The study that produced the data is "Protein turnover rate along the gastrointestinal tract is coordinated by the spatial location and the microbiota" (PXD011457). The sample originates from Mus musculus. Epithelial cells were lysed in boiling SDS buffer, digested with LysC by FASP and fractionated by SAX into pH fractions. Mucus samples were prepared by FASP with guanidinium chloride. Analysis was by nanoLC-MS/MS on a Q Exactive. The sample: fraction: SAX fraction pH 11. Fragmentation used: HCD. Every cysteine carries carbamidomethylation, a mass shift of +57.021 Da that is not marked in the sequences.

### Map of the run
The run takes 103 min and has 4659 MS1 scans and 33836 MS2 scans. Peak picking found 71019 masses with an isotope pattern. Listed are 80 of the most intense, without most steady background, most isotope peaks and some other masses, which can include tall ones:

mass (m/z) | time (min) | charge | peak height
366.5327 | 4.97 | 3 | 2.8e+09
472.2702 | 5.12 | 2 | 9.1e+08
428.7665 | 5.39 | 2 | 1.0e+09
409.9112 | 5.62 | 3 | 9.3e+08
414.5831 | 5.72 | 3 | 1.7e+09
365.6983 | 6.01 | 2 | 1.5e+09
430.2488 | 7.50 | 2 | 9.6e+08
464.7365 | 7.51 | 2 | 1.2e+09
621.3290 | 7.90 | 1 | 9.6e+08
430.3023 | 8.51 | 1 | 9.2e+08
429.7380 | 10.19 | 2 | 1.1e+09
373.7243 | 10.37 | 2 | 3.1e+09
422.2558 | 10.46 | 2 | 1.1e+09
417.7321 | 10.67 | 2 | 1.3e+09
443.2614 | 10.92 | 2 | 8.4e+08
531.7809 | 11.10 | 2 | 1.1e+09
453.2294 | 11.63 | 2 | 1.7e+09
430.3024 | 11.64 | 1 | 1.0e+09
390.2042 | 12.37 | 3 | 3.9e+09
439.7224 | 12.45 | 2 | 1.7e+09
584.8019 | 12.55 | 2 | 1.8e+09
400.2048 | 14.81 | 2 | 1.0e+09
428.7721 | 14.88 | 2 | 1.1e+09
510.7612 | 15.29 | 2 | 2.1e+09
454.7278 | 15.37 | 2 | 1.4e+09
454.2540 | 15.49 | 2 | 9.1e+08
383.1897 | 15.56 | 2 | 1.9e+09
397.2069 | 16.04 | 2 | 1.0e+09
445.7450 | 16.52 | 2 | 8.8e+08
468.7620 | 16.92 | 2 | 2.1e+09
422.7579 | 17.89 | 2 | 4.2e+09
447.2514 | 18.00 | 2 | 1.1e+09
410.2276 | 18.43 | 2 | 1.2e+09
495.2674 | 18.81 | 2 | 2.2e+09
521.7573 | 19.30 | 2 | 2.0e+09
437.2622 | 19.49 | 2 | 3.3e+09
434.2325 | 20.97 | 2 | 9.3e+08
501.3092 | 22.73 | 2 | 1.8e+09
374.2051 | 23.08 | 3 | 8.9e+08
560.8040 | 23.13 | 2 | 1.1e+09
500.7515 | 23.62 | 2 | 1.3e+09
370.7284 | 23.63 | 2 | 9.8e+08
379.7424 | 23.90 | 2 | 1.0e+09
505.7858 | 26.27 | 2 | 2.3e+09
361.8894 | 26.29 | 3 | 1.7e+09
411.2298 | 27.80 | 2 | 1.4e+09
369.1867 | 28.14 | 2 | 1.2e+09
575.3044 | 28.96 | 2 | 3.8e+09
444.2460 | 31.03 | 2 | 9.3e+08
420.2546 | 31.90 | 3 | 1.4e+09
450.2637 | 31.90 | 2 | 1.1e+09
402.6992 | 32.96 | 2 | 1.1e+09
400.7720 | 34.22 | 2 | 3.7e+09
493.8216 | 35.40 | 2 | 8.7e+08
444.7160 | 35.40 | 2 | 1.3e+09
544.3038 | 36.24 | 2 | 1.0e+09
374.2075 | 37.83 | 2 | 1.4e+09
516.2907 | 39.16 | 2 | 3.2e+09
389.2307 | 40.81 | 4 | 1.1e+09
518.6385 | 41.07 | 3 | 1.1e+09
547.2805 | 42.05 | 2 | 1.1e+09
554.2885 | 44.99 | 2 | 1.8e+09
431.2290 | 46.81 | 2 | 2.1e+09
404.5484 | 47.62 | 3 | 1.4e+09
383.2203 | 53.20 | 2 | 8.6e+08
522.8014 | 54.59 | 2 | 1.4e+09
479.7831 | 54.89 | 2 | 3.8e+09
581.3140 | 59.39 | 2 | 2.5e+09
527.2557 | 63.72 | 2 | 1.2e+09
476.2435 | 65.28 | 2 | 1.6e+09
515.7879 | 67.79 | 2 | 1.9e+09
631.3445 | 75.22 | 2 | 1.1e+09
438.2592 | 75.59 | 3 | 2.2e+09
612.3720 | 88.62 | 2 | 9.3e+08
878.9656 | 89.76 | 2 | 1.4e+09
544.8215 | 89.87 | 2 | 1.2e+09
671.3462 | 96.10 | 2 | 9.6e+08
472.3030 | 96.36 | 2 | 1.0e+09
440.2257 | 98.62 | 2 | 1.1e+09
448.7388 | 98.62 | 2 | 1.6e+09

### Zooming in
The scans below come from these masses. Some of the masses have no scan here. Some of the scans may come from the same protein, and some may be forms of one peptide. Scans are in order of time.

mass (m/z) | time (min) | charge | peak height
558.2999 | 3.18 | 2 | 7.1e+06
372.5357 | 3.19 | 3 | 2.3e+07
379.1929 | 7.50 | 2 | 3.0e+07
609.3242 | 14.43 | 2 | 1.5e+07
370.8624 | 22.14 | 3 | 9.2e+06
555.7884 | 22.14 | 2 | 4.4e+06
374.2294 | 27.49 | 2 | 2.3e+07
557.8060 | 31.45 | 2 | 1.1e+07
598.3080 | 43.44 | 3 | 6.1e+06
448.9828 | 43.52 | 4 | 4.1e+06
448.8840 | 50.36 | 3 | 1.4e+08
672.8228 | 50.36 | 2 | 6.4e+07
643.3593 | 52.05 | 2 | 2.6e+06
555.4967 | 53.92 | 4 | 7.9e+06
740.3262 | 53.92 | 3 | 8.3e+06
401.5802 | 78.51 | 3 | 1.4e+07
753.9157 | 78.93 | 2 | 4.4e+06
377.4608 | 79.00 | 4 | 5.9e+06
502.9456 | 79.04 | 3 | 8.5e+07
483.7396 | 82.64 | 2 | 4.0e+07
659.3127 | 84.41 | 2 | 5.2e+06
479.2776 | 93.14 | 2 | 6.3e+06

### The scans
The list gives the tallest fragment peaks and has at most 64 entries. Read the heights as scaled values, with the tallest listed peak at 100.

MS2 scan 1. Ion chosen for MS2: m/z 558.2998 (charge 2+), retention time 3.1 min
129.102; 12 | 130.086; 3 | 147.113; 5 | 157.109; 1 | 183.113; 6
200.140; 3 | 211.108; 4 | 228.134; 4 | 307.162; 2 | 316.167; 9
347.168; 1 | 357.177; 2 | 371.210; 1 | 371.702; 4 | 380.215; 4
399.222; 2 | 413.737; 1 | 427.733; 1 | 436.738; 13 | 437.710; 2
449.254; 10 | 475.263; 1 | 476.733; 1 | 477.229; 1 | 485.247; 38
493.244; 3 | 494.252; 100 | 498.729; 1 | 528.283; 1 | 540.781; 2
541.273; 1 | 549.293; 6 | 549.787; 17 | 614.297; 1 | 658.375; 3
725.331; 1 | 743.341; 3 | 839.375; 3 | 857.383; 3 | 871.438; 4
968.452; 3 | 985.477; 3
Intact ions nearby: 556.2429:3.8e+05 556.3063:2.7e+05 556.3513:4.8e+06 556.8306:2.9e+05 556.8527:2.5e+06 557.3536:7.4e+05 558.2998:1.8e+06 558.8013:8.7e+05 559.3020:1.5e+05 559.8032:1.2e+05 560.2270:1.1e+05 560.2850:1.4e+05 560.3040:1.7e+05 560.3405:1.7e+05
Labelled peaks: 147.113 [y1 +K] | 475.263 [y4 +RGD] | 380.215 [y6²⁺ +QR] | 228.134 [b2 +LN] | 357.177 [b3 +E] | 399.222 [b6²⁺ +QRR] | 427.733 [b7²⁺ +G] | 485.247 [b8²⁺ +D] | 129.102 [y1-H2O] | 130.086 [y1-NH3] | 371.210 [y6-H2O²⁺] | 371.702 [y6-NH3²⁺] | 871.438 [y7-NH3] | 985.477 [y8-NH3] | 493.244 [y8-NH3²⁺] | 211.108 [b2-NH3] | 476.733 [b8-NH3²⁺] | 200.140 [a2] | 549.293 [parent-H2O²⁺] | 549.787 [parent-NH3²⁺]
Hits:
- LNEQRRGDK | high, 98%
From: Carbonyl reductase [NADPH] 1 (Cbr1, P48758)

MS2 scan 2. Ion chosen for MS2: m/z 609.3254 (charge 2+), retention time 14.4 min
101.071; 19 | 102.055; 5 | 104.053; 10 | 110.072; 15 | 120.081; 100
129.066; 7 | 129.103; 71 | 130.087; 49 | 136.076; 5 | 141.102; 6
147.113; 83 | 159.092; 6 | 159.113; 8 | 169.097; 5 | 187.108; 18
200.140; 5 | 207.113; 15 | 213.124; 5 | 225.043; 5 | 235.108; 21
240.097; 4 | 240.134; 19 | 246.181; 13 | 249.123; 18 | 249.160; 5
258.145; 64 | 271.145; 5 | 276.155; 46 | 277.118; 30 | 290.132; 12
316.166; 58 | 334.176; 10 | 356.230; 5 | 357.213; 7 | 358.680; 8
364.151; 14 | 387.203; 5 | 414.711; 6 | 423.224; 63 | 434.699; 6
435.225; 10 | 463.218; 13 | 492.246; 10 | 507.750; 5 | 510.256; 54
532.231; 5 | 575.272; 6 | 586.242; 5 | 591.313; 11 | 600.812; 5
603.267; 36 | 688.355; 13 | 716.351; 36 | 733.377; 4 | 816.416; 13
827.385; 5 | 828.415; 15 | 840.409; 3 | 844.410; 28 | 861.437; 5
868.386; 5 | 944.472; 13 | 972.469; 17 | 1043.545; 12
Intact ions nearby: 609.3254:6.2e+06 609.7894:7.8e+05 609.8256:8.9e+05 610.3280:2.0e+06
Labelled peaks: 147.113 [y1 +K] | 246.181 [y2 +V] | 532.231 [b4] | 603.267 [b5 +A] | 716.351 [b6 +L] | 358.680 [b6²⁺] | 844.410 [b7 +Q] | 972.469 [b8 +Q] | 129.103 [y1-H2O] | 130.087 [y1-NH3] | 356.230 [y3-H2O] | 357.213 [y3-NH3] | 586.242 [b5-NH3] | 827.385 [b7-NH3] | 575.272 [a5] | 688.355 [a6] | 816.416 [a7] | 944.472 [a8] | 600.812 [parent-NH3²⁺] | 101.071 [immonium Q]
Hits:
- RQCSALQQVK | high, 99%
From: MORC family CW-type zinc finger protein 3 (Morc3, F7BJB9)

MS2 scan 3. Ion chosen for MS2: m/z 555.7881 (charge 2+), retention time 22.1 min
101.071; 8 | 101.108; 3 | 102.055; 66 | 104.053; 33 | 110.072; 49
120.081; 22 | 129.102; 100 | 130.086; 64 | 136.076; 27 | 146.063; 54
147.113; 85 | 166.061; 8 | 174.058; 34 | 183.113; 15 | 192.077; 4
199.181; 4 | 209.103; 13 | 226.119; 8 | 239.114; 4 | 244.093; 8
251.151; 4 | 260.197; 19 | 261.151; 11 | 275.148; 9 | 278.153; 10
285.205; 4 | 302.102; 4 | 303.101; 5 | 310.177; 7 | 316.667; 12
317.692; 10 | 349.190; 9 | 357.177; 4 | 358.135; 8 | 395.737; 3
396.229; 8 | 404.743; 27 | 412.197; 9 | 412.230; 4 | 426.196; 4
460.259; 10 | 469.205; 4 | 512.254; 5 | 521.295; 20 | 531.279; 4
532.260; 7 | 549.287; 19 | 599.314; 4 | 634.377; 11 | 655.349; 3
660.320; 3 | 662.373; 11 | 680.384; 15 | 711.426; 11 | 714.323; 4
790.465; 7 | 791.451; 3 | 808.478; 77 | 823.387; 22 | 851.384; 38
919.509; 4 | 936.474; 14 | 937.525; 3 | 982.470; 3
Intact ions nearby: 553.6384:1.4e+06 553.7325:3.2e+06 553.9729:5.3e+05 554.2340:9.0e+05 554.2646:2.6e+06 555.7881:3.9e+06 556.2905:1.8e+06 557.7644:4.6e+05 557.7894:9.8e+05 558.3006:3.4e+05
Labelled peaks: 147.113 [y1 +K] | 260.197 [y2 +I] | 711.426 [y6] | 808.478 [y7 +P] | 404.743 [y7²⁺] | 937.525 [y8 +E] | 174.058 [b1 +(+42.01)-M] | 303.101 [b2 +E] | 714.323 [b6] | 851.384 [b7 +H] | 426.196 [b7²⁺] | 129.102 [y1-H2O] | 130.086 [y1-NH3] | 790.465 [y7-H2O] | 791.451 [y7-NH3] | 395.737 [y7-H2O²⁺] | 396.229 [y7-NH3²⁺] | 919.509 [y8-H2O] | 460.259 [y8-H2O²⁺] | 146.063 [a1] | 823.387 [a7] | 239.114 [internal TH] | 251.151 [internal HI] | 412.230 [internal PGRT] | 549.287 [internal PGRTH] | 662.373 [internal PGRTHI] | 101.108 [immonium K] | 102.055 [immonium E] | 104.053 [immonium M] | 110.072 [immonium H]
Hits:
- (+42.01)-MEPGRTHIK | high, 99%
From: Organic solute transporter subunit alpha (Slc51a, Q8R000)

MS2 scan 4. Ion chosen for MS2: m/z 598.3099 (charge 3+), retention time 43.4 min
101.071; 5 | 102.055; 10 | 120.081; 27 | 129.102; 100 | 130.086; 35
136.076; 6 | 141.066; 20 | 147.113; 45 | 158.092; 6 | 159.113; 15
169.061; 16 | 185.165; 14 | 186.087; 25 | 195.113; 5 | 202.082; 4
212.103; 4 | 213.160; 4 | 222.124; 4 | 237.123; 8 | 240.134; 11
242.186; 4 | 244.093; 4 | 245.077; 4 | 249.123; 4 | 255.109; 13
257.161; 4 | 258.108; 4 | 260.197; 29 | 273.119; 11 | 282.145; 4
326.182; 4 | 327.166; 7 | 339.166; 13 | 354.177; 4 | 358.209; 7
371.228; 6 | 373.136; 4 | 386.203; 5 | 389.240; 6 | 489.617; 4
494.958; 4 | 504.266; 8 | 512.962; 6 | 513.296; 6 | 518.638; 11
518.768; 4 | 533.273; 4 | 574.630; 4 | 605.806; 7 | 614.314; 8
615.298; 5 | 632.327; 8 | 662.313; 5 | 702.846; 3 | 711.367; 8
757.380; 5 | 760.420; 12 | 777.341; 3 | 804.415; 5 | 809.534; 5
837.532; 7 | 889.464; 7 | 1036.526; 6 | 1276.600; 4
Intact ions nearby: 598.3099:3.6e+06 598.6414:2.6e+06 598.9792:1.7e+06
Labelled peaks: 147.113 [y1 +K] | 260.197 [y2 +L] | 389.240 [y3 +E] | 504.266 [y4 +D] | 632.327 [y5 +Q] | 760.420 [y6 +K] | 889.464 [y7 +E] | 1036.526 [y8 +F] | 518.768 [y8²⁺] | 711.367 [y11²⁺ +KQE] | 804.415 [y13²⁺ +SV] | 574.630 [y14³⁺ +N] | 186.087 [b2 +AN] | 273.119 [b3 +S] | 757.380 [b7] | 702.846 [b12²⁺] | 129.102 [y1-H2O] | 130.086 [y1-NH3] | 242.186 [y2-H2O] | 371.228 [y3-H2O] | 614.314 [y5-H2O] | 615.298 [y5-NH3] | 1276.600 [y10-NH3] | 169.061 [b2-NH3] | 255.109 [b3-H2O] | 354.177 [b4-H2O] | 158.092 [a2] | 202.082 [internal NS] | 244.093 [internal QD] | 245.077 [internal DE] | 257.161 [internal KQ] | 258.108 [internal QE] | 373.136 [internal QDE] | 386.203 [internal KQE] | 533.273 [internal KQEF] | 101.071 [immonium Q] | 102.055 [immonium E] | 120.081 [immonium F]
Hits:
- ANSVKQEFEKQDELK | high, 99%
From: Cullin-associated NEDD8-dissociated protein 1 (Cand1, Q6ZQ38)

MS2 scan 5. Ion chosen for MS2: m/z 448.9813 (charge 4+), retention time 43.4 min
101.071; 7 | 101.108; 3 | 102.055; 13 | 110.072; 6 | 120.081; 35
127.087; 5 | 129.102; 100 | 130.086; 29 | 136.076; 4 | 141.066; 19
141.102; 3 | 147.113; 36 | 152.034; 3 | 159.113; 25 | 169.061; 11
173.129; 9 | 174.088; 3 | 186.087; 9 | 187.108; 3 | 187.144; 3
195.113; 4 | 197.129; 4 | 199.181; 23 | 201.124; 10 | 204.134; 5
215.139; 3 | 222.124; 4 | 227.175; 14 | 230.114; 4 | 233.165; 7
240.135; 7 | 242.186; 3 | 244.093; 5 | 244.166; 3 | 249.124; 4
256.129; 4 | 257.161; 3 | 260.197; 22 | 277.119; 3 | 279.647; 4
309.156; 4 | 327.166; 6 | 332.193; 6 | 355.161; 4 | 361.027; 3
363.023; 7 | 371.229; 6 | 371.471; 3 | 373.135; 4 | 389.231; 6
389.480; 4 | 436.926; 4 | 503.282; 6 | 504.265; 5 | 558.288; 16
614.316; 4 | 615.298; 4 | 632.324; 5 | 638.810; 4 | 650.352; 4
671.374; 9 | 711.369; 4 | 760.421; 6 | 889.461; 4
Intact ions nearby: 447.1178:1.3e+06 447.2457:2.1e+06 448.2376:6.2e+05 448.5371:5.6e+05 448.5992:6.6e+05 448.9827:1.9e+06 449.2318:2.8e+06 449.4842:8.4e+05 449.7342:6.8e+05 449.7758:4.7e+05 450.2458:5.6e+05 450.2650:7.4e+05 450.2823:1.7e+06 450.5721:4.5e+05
Same neutral mass as scan 4, at another charge and at about the same time. Shared peaks include that scan's b2, y1, y2, y4, y5, y6, y7 and y11²⁺.
Labelled peaks: 147.113 [y1 +K] | 260.197 [y2 +L] | 504.265 [y4 +DE] | 632.324 [y5 +Q] | 760.421 [y6 +K] | 889.461 [y7 +E] | 711.369 [y11²⁺] | 186.087 [b2 +AN] | 129.102 [y1-H2O] | 130.086 [y1-NH3] | 242.186 [y2-H2O] | 371.229 [y3-H2O] | 614.316 [y5-H2O] | 615.298 [y5-NH3] | 638.810 [y10-NH3²⁺] | 169.061 [b2-NH3] | 355.161 [b4-NH3] | 373.135 [internal QDE] | 101.071 [immonium Q] | 101.108 [immonium K] | 102.055 [immonium E] | 120.081 [immonium F]
Hits:
- ANSVKQEFEKQDELK | high, 99%
From: Cullin-associated NEDD8-dissociated protein 1 (Cand1, Q6ZQ38)

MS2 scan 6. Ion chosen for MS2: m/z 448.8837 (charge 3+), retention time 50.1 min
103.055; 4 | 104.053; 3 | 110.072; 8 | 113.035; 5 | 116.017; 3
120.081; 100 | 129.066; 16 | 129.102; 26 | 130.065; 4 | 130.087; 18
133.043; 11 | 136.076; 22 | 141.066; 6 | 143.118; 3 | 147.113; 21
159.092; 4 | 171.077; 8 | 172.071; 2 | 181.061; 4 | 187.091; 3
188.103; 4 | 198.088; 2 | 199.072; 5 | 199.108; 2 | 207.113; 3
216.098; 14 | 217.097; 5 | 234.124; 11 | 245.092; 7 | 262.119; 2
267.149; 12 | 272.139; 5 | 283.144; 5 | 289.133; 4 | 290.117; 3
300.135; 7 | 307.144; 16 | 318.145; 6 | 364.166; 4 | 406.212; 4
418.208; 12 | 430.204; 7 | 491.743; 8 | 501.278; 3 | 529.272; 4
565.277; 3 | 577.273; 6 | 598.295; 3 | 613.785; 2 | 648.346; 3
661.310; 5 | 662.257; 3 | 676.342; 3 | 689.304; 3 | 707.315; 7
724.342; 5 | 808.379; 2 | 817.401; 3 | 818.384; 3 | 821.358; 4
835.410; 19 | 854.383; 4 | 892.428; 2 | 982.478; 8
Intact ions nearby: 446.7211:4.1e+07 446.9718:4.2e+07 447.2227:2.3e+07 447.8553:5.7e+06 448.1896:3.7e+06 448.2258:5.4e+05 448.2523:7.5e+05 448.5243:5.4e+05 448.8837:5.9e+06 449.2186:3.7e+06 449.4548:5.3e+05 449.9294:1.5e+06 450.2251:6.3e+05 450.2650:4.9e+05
Labelled peaks: 147.113 [y1 +K] | 307.144 [y2 +C] | 406.212 [y3 +V] | 835.410 [y7] | 418.208 [y7²⁺] | 982.478 [y8 +F] | 491.743 [y8²⁺] | 565.277 [y9²⁺ +F] | 216.098 [b2 +TN] | 129.102 [y1-H2O] | 130.087 [y1-NH3] | 289.133 [y2-H2O] | 290.117 [y2-NH3] | 817.401 [y7-H2O] | 818.384 [y7-NH3] | 613.785 [y10-NH3²⁺] | 198.088 [b2-H2O] | 199.072 [b2-NH3] | 188.103 [a2] | 234.124 [internal NF-CO] | 262.119 [internal NF] | 430.204 [internal GTRD] | 120.081 [immonium F] | 133.043 [immonium C(cam)]
Hits:
- TNFFGTRDVCK | high, 99%
From: Carbonyl reductase [NADPH] 1 (Cbr1, P48758)

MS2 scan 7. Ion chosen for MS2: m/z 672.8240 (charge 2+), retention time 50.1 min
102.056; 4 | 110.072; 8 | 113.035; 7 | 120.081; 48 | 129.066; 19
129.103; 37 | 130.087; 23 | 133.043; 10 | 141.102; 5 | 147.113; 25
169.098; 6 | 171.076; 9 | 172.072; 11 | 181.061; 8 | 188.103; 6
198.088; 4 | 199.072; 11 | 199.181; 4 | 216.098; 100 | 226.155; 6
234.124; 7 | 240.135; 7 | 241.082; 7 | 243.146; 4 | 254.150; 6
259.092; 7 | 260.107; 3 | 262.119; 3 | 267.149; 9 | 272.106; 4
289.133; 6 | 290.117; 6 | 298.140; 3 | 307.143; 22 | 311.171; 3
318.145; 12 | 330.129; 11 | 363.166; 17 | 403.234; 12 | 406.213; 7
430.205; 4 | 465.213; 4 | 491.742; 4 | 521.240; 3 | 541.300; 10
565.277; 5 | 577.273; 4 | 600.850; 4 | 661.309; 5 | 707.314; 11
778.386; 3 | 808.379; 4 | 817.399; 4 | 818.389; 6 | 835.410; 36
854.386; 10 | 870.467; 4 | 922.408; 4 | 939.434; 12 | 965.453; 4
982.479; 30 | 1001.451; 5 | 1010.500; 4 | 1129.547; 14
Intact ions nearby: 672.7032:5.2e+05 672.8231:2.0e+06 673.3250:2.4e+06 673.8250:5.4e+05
Same neutral mass as scan 6, at another charge and at about the same time. Shared peaks include scan 6's b2, y1, y2, y3, y7, y8, y8²⁺ and y9²⁺.
Labelled peaks: 147.113 [y1 +K] | 307.143 [y2 +C] | 406.213 [y3 +V] | 521.240 [y4 +D] | 778.386 [y6 +TR] | 835.410 [y7 +G] | 982.479 [y8 +F] | 491.742 [y8²⁺] | 1129.547 [y9 +F] | 565.277 [y9²⁺] | 216.098 [b2 +TN] | 363.166 [b3 +F] | 939.434 [b8] | 129.103 [y1-H2O] | 130.087 [y1-NH3] | 289.133 [y2-H2O] | 290.117 [y2-NH3] | 817.399 [y7-H2O] | 818.389 [y7-NH3] | 965.453 [y8-NH3] | 198.088 [b2-H2O] | 199.072 [b2-NH3] | 922.408 [b8-NH3] | 188.103 [a2] | 234.124 [internal NF-CO] | 260.107 [internal VC] | 262.119 [internal NF] | 430.205 [internal GTRD] | 120.081 [immonium F] | 133.043 [immonium C(cam)]
Hits:
- TNFFGTRDVCK | high, 99%
From: Carbonyl reductase [NADPH] 1 (Cbr1, P48758)

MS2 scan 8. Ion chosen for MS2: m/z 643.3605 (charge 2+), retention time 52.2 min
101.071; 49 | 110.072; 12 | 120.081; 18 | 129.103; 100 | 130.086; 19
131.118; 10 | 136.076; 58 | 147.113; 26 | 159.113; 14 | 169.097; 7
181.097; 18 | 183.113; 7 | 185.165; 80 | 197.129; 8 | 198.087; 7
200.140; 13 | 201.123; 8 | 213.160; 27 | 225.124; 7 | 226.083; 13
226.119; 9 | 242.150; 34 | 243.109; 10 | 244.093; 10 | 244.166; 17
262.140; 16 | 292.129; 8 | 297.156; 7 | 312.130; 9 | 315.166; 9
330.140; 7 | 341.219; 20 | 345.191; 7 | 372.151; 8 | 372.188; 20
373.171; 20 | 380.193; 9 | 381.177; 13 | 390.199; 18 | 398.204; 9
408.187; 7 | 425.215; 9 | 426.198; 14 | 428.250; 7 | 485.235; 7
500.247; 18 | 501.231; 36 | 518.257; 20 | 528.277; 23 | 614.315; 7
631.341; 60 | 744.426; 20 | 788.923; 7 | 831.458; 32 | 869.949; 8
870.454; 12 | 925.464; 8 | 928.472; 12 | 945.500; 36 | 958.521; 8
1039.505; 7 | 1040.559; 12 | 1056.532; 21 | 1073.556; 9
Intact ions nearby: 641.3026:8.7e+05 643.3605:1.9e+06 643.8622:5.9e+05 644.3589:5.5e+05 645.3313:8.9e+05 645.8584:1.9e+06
Labelled peaks: 147.113 [y1 +K] | 262.140 [y2 +D] | 390.199 [y3 +Q] | 518.257 [y4 +Q] | 631.341 [y5 +L] | 744.426 [y6 +I] | 831.458 [y7 +S] | 945.500 [y8 +N] | 1073.556 [y9 +Q] | 213.160 [b2 +VL] | 341.219 [b3 +Q] | 129.103 [y1-H2O] | 130.086 [y1-NH3] | 372.188 [y3-H2O] | 373.171 [y3-NH3] | 500.247 [y4-H2O] | 501.231 [y4-NH3] | 614.315 [y5-NH3] | 928.472 [y8-NH3] | 1056.532 [y9-NH3] | 528.277 [y9-H2O²⁺] | 185.165 [a2] | 183.113 [internal SI-H2O] | 201.123 [internal SI] | 242.150 [internal LQ] | 243.109 [internal QN] | 244.093 [internal QD] | 297.156 [internal NSI-H2O] | 312.130 [internal QNS-H2O] | 315.166 [internal NSI] | 330.140 [internal QNS] | 372.151 [internal QQD] | 428.250 [internal NSIL] | 485.235 [internal LQQD] | 101.071 [immonium Q]
Hits:
- VLQNSILQQDK | high, 99%
From: A-kinase anchor protein 7 isoform gamma (Akap7, Q7TN79)

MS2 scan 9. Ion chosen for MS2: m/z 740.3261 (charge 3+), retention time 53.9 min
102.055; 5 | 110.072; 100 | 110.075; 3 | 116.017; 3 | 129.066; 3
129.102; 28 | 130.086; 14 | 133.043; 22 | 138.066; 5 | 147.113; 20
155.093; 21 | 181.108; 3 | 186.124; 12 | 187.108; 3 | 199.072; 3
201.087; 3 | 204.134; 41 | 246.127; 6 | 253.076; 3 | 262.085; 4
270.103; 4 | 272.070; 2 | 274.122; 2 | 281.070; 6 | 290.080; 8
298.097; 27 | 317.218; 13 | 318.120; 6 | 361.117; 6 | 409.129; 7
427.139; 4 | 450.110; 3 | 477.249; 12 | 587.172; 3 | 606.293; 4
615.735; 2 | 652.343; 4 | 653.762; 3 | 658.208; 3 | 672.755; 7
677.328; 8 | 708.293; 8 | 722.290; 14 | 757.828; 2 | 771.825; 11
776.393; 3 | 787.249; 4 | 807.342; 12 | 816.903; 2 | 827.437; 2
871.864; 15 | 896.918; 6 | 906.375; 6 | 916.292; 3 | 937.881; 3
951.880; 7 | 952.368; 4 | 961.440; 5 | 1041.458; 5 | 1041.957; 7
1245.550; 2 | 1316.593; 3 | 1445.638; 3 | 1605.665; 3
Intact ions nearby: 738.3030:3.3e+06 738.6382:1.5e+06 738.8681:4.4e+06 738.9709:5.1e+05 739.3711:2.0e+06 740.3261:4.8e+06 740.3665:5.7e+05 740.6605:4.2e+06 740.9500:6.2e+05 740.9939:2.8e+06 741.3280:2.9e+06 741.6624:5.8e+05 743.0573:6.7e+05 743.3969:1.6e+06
Labelled peaks: 147.113 [y1 +K] | 204.134 [y2 +G] | 317.218 [y3 +L] | 477.249 [y4 +C] | 606.293 [y5 +E] | 677.328 [y6 +A] | 776.393 [y7 +V] | 652.343 [y12²⁺] | 816.903 [y15²⁺ +AEE] | 896.918 [y16²⁺ +C] | 961.440 [y17²⁺ +E] | 1041.458 [y18²⁺ +C] | 298.097 [b2 +HC] | 427.139 [b3 +E] | 587.172 [b4 +C] | 658.208 [b5 +A] | 787.249 [b6 +E] | 916.292 [b7 +E] | 615.735 [b10²⁺ +GTR] | 672.755 [b11²⁺ +N] | 722.290 [b12²⁺ +V] | 771.825 [b13²⁺ +V] | 807.342 [b14²⁺ +A] | 871.864 [b15²⁺ +E] | 951.880 [b16²⁺ +C] | 129.102 [y1-H2O] | 130.086 [y1-NH3] | 186.124 [y2-H2O] | 187.108 [y2-NH3] | 409.129 [b3-H2O] | 270.103 [a2] | 201.087 [internal AE] | 246.127 [internal CL-CO] | 262.085 [internal CE-CO] | 272.070 [internal CE-H2O] | 274.122 [internal CL] | 290.080 [internal CE] | 361.117 [internal ECA] | 450.110 [internal CEC] | 102.055 [immonium E] | 110.072 [immonium H] | 133.043 [immonium C(cam)] | 1041.957 [y18²⁺ isotope]
Hits:
- HCECAEEGTRNVVAECLGK | high, 99%
From: Cullin-associated NEDD8-dissociated protein 1 (Cand1, Q6ZQ38)

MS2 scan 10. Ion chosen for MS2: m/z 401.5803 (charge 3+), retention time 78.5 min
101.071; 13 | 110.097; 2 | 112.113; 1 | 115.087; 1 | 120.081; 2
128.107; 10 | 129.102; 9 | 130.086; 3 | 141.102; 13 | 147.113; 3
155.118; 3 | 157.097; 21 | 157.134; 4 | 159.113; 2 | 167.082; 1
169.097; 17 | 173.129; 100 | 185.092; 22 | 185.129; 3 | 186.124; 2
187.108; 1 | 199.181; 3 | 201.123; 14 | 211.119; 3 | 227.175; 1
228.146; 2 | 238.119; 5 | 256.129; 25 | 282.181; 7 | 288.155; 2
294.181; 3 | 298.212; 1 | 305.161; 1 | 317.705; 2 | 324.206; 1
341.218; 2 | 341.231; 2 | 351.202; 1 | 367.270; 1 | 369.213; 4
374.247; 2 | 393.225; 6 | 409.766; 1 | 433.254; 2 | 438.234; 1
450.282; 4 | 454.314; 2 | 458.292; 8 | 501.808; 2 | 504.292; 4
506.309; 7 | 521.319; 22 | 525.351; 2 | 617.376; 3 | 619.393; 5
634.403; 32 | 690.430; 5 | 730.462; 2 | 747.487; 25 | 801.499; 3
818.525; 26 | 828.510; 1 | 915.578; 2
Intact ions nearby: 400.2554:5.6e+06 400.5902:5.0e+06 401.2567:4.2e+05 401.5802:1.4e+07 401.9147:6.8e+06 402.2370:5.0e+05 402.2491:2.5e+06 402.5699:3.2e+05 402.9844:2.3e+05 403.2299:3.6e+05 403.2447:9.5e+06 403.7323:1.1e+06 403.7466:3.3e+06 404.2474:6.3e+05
Labelled peaks: 147.113 [y1 +K] | 294.181 [y2 +F] | 450.282 [y3 +R] | 521.319 [y4 +A] | 634.403 [y5 +I] | 317.705 [y5²⁺] | 747.487 [y6 +L] | 374.247 [y6²⁺] | 818.525 [y7 +A] | 409.766 [y7²⁺] | 915.578 [y8 +P] | 458.292 [y8²⁺] | 501.808 [y9²⁺ +S] | 201.123 [b2 +TV] | 288.155 [b3 +S] | 129.102 [y1-H2O] | 130.086 [y1-NH3] | 433.254 [y3-NH3] | 504.292 [y4-NH3] | 617.376 [y5-NH3] | 730.462 [y6-NH3] | 801.499 [y7-NH3] | 438.234 [b5-H2O] | 173.129 [a2] | 141.102 [internal PA-CO] | 157.097 [internal SP-CO] | 157.134 [internal AL-CO] | 159.113 [internal VS-CO] | 167.082 [internal SP-H2O] | 169.097 [internal PA] | 185.092 [internal SP] | 185.129 [internal AL] | 187.108 [internal VS] | 199.181 [internal LI-CO] | 227.175 [internal LI] | 228.146 [internal AR] | 238.119 [internal SPA-H2O] | 256.129 [internal SPA] | 282.181 [internal PAL] | 298.212 [internal ALI] | 341.231 [internal IAR] | 369.213 [internal SPAL] | 454.314 [internal LIAR] | 120.081 [immonium F]
Hits:
- TVSPALIARFK | high, 99%
From: Cullin-associated NEDD8-dissociated protein 1 (Cand1, Q6ZQ38)

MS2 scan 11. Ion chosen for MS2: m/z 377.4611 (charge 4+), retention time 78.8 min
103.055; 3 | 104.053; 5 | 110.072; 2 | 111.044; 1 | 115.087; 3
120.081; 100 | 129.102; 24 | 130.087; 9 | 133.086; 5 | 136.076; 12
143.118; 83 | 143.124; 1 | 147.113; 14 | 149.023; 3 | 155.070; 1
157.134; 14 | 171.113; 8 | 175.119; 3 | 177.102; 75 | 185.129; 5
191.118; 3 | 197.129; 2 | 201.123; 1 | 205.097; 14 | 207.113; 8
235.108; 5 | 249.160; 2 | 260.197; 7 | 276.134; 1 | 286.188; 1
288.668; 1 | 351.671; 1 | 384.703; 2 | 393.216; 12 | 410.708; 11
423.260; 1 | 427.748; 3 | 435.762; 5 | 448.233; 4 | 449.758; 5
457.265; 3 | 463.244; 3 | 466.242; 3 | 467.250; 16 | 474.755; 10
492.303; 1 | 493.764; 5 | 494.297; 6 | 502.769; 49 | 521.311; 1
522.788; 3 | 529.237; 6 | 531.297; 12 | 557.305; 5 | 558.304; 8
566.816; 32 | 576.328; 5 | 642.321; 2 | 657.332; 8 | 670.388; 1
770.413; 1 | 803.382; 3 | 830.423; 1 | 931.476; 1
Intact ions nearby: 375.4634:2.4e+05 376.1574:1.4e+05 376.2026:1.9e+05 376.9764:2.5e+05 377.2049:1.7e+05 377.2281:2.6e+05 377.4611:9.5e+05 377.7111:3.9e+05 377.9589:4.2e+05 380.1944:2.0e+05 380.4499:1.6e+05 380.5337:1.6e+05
Labelled peaks: 147.113 [y1 +K] | 463.244 [y3 +CR] | 576.328 [y4 +L] | 288.668 [y4²⁺] | 474.755 [y7²⁺ +TRD] | 531.297 [y8²⁺ +I] | 566.816 [y9²⁺ +A] | 171.113 [b2 +GI] | 129.102 [y1-H2O] | 130.087 [y1-NH3] | 286.188 [y2-NH3] | 830.423 [y6-NH3] | 931.476 [y7-NH3] | 466.242 [y7-NH3²⁺] | 558.304 [y9-NH3²⁺] | 143.118 [a2] | 157.134 [internal AI-CO] | 177.102 [internal GF-CO] | 185.129 [internal AI] | 205.097 [internal GF] | 276.134 [internal GFA] | 120.081 [immonium F]
Hits:
- GIGFAITRDLCRK | high, 99%
From: Carbonyl reductase [NADPH] 1 (Cbr1, P48758) (or a close relative)

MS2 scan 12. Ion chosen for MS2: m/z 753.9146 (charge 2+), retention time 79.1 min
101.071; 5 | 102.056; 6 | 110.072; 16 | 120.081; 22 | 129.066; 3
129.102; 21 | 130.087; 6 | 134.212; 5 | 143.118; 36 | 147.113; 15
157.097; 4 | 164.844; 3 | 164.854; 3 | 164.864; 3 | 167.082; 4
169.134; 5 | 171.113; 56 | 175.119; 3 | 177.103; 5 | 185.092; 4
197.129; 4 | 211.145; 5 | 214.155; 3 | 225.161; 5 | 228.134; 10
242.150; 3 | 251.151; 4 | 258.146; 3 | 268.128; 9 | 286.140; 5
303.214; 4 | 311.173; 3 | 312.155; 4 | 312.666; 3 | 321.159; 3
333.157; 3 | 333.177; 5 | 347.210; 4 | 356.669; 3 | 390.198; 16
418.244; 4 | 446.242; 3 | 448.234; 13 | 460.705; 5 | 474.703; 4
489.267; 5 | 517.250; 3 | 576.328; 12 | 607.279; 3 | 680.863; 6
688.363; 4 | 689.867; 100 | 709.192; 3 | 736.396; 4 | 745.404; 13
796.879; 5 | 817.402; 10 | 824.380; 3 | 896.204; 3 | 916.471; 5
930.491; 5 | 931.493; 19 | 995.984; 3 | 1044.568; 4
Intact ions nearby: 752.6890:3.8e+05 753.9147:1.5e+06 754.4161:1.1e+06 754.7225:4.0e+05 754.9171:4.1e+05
Same neutral mass as scan 11, in a different charge state and at about the same time. Shared peaks include that scan's b2, y1 and y4.
Labelled peaks: 147.113 [y1 +K] | 303.214 [y2 +R] | 576.328 [y4 +LC] | 171.113 [b2 +GI] | 228.134 [b3 +G] | 446.242 [b5 +FA] | 931.493 [b9] | 680.863 [b12²⁺ +LCR] | 129.102 [y1-H2O] | 130.087 [y1-NH3] | 930.491 [y7-H2O] | 143.118 [a2] | 418.244 [a5] | 745.404 [parent-NH3²⁺] | 120.081 [immonium F]
Hits:
- GIGFAITRDLCRK | high, 99%
From: Carbonyl reductase [NADPH] 1 (Cbr1, P48758) (or a close relative)

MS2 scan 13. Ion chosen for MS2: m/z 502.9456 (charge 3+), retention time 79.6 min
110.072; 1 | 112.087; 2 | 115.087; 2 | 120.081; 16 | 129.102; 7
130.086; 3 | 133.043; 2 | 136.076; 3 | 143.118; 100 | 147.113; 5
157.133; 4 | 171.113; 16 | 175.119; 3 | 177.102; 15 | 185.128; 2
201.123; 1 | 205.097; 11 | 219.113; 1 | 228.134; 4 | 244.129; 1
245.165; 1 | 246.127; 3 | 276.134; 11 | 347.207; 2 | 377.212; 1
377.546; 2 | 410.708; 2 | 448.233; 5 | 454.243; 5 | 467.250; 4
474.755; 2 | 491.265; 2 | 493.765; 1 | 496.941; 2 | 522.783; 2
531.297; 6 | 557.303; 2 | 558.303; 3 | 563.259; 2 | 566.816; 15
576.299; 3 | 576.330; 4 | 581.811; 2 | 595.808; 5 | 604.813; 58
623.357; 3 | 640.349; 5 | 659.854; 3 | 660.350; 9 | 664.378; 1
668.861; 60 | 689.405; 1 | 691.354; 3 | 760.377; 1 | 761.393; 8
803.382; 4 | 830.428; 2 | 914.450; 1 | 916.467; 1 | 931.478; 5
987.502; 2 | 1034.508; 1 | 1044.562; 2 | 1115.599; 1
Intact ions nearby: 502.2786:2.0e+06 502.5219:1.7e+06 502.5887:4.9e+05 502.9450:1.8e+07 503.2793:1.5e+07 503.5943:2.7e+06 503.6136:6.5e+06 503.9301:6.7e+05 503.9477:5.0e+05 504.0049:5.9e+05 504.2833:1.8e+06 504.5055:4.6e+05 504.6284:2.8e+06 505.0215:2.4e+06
The same neutral mass as scan 11, in a different charge state. Recurring here: scan 11's b2, y1, y4, y7²⁺, y8²⁺ and y9²⁺.
Labelled peaks: 147.113 [y1 +K] | 576.330 [y4 +LCR] | 691.354 [y5 +D] | 474.755 [y7²⁺ +TR] | 531.297 [y8²⁺ +I] | 566.816 [y9²⁺ +A] | 640.349 [y10²⁺ +F] | 668.861 [y11²⁺ +G] | 171.113 [b2 +GI] | 228.134 [b3 +G] | 129.102 [y1-H2O] | 130.086 [y1-NH3] | 830.428 [y6-NH3] | 931.478 [y7-NH3] | 1044.562 [y8-NH3] | 522.783 [y8-NH3²⁺] | 1115.599 [y9-NH3] | 558.303 [y9-NH3²⁺] | 659.854 [y11-H2O²⁺] | 660.350 [y11-NH3²⁺] | 143.118 [a2] | 496.941 [parent-H2O³⁺] | 157.133 [internal AI-CO] | 177.102 [internal GF-CO] | 185.128 [internal AI] | 205.097 [internal GF] | 219.113 [internal FA] | 276.134 [internal GFA] | 112.087 [immonium R-NH3] | 120.081 [immonium F] | 133.043 [immonium C(cam)]
Hits:
- GIGFAITRDLCRK | high, 99%
From: Carbonyl reductase [NADPH] 1 (Cbr1, P48758) (or a close relative)

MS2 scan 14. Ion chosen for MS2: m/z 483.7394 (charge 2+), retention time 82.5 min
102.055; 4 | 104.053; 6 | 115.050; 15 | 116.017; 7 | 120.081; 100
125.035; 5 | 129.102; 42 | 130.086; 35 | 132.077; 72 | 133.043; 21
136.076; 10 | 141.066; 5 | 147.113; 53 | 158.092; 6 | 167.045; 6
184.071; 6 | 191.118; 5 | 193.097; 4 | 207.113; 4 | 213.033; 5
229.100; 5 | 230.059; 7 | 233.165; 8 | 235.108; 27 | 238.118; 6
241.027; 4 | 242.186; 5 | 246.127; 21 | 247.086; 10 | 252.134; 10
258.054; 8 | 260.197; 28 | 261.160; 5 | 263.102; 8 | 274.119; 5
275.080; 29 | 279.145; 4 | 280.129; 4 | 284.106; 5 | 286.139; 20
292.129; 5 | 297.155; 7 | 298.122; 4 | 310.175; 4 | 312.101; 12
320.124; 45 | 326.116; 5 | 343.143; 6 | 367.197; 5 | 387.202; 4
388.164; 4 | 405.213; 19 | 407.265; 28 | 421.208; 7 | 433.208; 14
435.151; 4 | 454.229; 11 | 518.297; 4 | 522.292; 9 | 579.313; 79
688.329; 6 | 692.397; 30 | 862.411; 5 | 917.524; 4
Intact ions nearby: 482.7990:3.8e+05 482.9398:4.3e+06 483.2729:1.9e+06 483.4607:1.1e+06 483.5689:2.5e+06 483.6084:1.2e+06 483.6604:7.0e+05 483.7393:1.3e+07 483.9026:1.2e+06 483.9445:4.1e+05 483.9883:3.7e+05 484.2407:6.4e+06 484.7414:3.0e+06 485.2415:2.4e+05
Labelled peaks: 147.113 [y1 +K] | 260.197 [y2 +L] | 407.265 [y3 +F] | 522.292 [y4 +D] | 579.313 [y5 +G] | 692.397 [y6 +I] | 275.080 [b2 +NC] | 388.164 [b3 +I] | 129.102 [y1-H2O] | 130.086 [y1-NH3] | 242.186 [y2-H2O] | 258.054 [b2-NH3] | 247.086 [a2] | 233.165 [internal FL-CO] | 235.108 [internal DF-CO] | 246.127 [internal CI-CO] | 261.160 [internal FL] | 263.102 [internal DF] | 274.119 [internal CI] | 286.139 [internal IGD] | 320.124 [internal GDF] | 433.208 [internal IGDF] | 120.081 [immonium F] | 133.043 [immonium C(cam)]
Hits:
- NCIGDFLK | high, 99%
From: Cullin-associated NEDD8-dissociated protein 1 (Cand1, Q6ZQ38)

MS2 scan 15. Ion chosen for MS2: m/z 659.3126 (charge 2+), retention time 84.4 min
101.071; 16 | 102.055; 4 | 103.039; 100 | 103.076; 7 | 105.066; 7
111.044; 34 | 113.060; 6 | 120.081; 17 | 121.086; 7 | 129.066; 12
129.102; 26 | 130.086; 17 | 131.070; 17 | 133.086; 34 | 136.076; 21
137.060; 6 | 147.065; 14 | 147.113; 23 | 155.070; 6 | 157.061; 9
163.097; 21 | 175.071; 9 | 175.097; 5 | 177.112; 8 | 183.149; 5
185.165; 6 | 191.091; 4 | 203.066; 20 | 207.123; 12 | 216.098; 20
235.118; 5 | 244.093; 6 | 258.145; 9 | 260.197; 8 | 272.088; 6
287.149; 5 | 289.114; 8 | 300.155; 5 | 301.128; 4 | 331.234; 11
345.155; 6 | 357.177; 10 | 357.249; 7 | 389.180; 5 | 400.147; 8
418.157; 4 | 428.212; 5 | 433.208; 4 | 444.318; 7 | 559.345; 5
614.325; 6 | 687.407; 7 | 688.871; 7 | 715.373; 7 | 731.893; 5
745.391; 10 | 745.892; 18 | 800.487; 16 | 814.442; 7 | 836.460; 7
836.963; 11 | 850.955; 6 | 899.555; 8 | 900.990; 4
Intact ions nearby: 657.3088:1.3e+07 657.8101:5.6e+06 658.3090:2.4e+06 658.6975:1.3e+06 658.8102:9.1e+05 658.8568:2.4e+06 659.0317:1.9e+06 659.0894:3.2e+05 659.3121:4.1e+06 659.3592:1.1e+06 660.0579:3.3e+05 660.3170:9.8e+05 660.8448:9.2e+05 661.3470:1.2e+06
Labelled peaks: no assignments
Hits: no confident match

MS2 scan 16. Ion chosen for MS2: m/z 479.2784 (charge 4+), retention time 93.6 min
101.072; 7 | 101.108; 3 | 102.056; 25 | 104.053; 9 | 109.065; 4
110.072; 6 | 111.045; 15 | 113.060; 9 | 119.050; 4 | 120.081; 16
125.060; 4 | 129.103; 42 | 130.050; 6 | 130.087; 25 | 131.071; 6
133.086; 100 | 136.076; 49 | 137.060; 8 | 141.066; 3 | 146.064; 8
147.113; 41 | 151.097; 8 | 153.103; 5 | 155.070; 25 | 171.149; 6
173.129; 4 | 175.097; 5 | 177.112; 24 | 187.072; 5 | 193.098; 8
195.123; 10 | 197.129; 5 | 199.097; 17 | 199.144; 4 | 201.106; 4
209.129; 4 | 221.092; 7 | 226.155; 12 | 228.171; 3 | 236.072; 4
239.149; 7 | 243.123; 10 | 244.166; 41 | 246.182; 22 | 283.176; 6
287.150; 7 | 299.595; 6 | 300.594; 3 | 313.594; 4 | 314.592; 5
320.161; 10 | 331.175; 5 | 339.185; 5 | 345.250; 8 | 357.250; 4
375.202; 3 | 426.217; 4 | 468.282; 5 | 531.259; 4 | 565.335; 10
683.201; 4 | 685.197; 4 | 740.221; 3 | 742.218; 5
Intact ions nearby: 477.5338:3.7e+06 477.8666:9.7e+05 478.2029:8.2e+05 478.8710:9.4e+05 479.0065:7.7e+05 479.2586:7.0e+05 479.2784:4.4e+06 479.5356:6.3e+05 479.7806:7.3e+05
Labelled peaks: no assignments
Hits: not identified

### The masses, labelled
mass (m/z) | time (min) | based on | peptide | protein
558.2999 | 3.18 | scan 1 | LNEQRRGDK | Cbr1
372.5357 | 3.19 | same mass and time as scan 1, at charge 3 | LNEQRRGDK | Cbr1
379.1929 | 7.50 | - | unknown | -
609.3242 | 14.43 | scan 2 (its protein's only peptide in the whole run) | RQCSALQQVK | Morc3 (rests on one peptide)
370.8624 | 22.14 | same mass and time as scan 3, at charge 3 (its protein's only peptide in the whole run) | (+42.01)-MEPGRTHIK | Slc51a (rests on one peptide)
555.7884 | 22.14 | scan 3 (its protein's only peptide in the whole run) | (+42.01)-MEPGRTHIK | Slc51a (rests on one peptide)
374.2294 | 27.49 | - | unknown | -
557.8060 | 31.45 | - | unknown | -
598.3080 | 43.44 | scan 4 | ANSVKQEFEKQDELK | Cand1
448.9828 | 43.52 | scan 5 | ANSVKQEFEKQDELK | Cand1
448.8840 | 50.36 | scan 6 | TNFFGTRDVCK | Cbr1
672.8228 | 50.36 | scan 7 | TNFFGTRDVCK | Cbr1
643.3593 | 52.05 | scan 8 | VLQNSILQQDK | Akap7
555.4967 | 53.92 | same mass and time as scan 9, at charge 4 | HCECAEEGTRNVVAECLGK | Cand1
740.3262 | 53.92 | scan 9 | HCECAEEGTRNVVAECLGK | Cand1
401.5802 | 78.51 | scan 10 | TVSPALIARFK | Cand1
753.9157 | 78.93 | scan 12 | GIGFAITRDLCRK | Cbr1 (or a close relative)
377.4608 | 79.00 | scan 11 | GIGFAITRDLCRK | Cbr1 (or a close relative)
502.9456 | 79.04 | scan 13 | GIGFAITRDLCRK | Cbr1 (or a close relative)
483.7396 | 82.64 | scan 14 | NCIGDFLK | Cand1
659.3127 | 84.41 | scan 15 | unknown | -
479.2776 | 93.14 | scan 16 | unknown | -

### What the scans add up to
- Scans 1, 6, 7, 11, 12 and 13: 3 peptides of Carbonyl reductase [NADPH] 1 (Cbr1, P48758). These scans cover residues 16-28, 113-123 and 212-220 of its 277 residues. 1 of the peptides could also come from a close relative.
- Scans 4, 5, 9, 10 and 14: 4 peptides of Cullin-associated NEDD8-dissociated protein 1 (Cand1, Q6ZQ38). These scans cover residues 374-384, 939-957, 1006-1013 and 1159-1173 of its 1230 residues.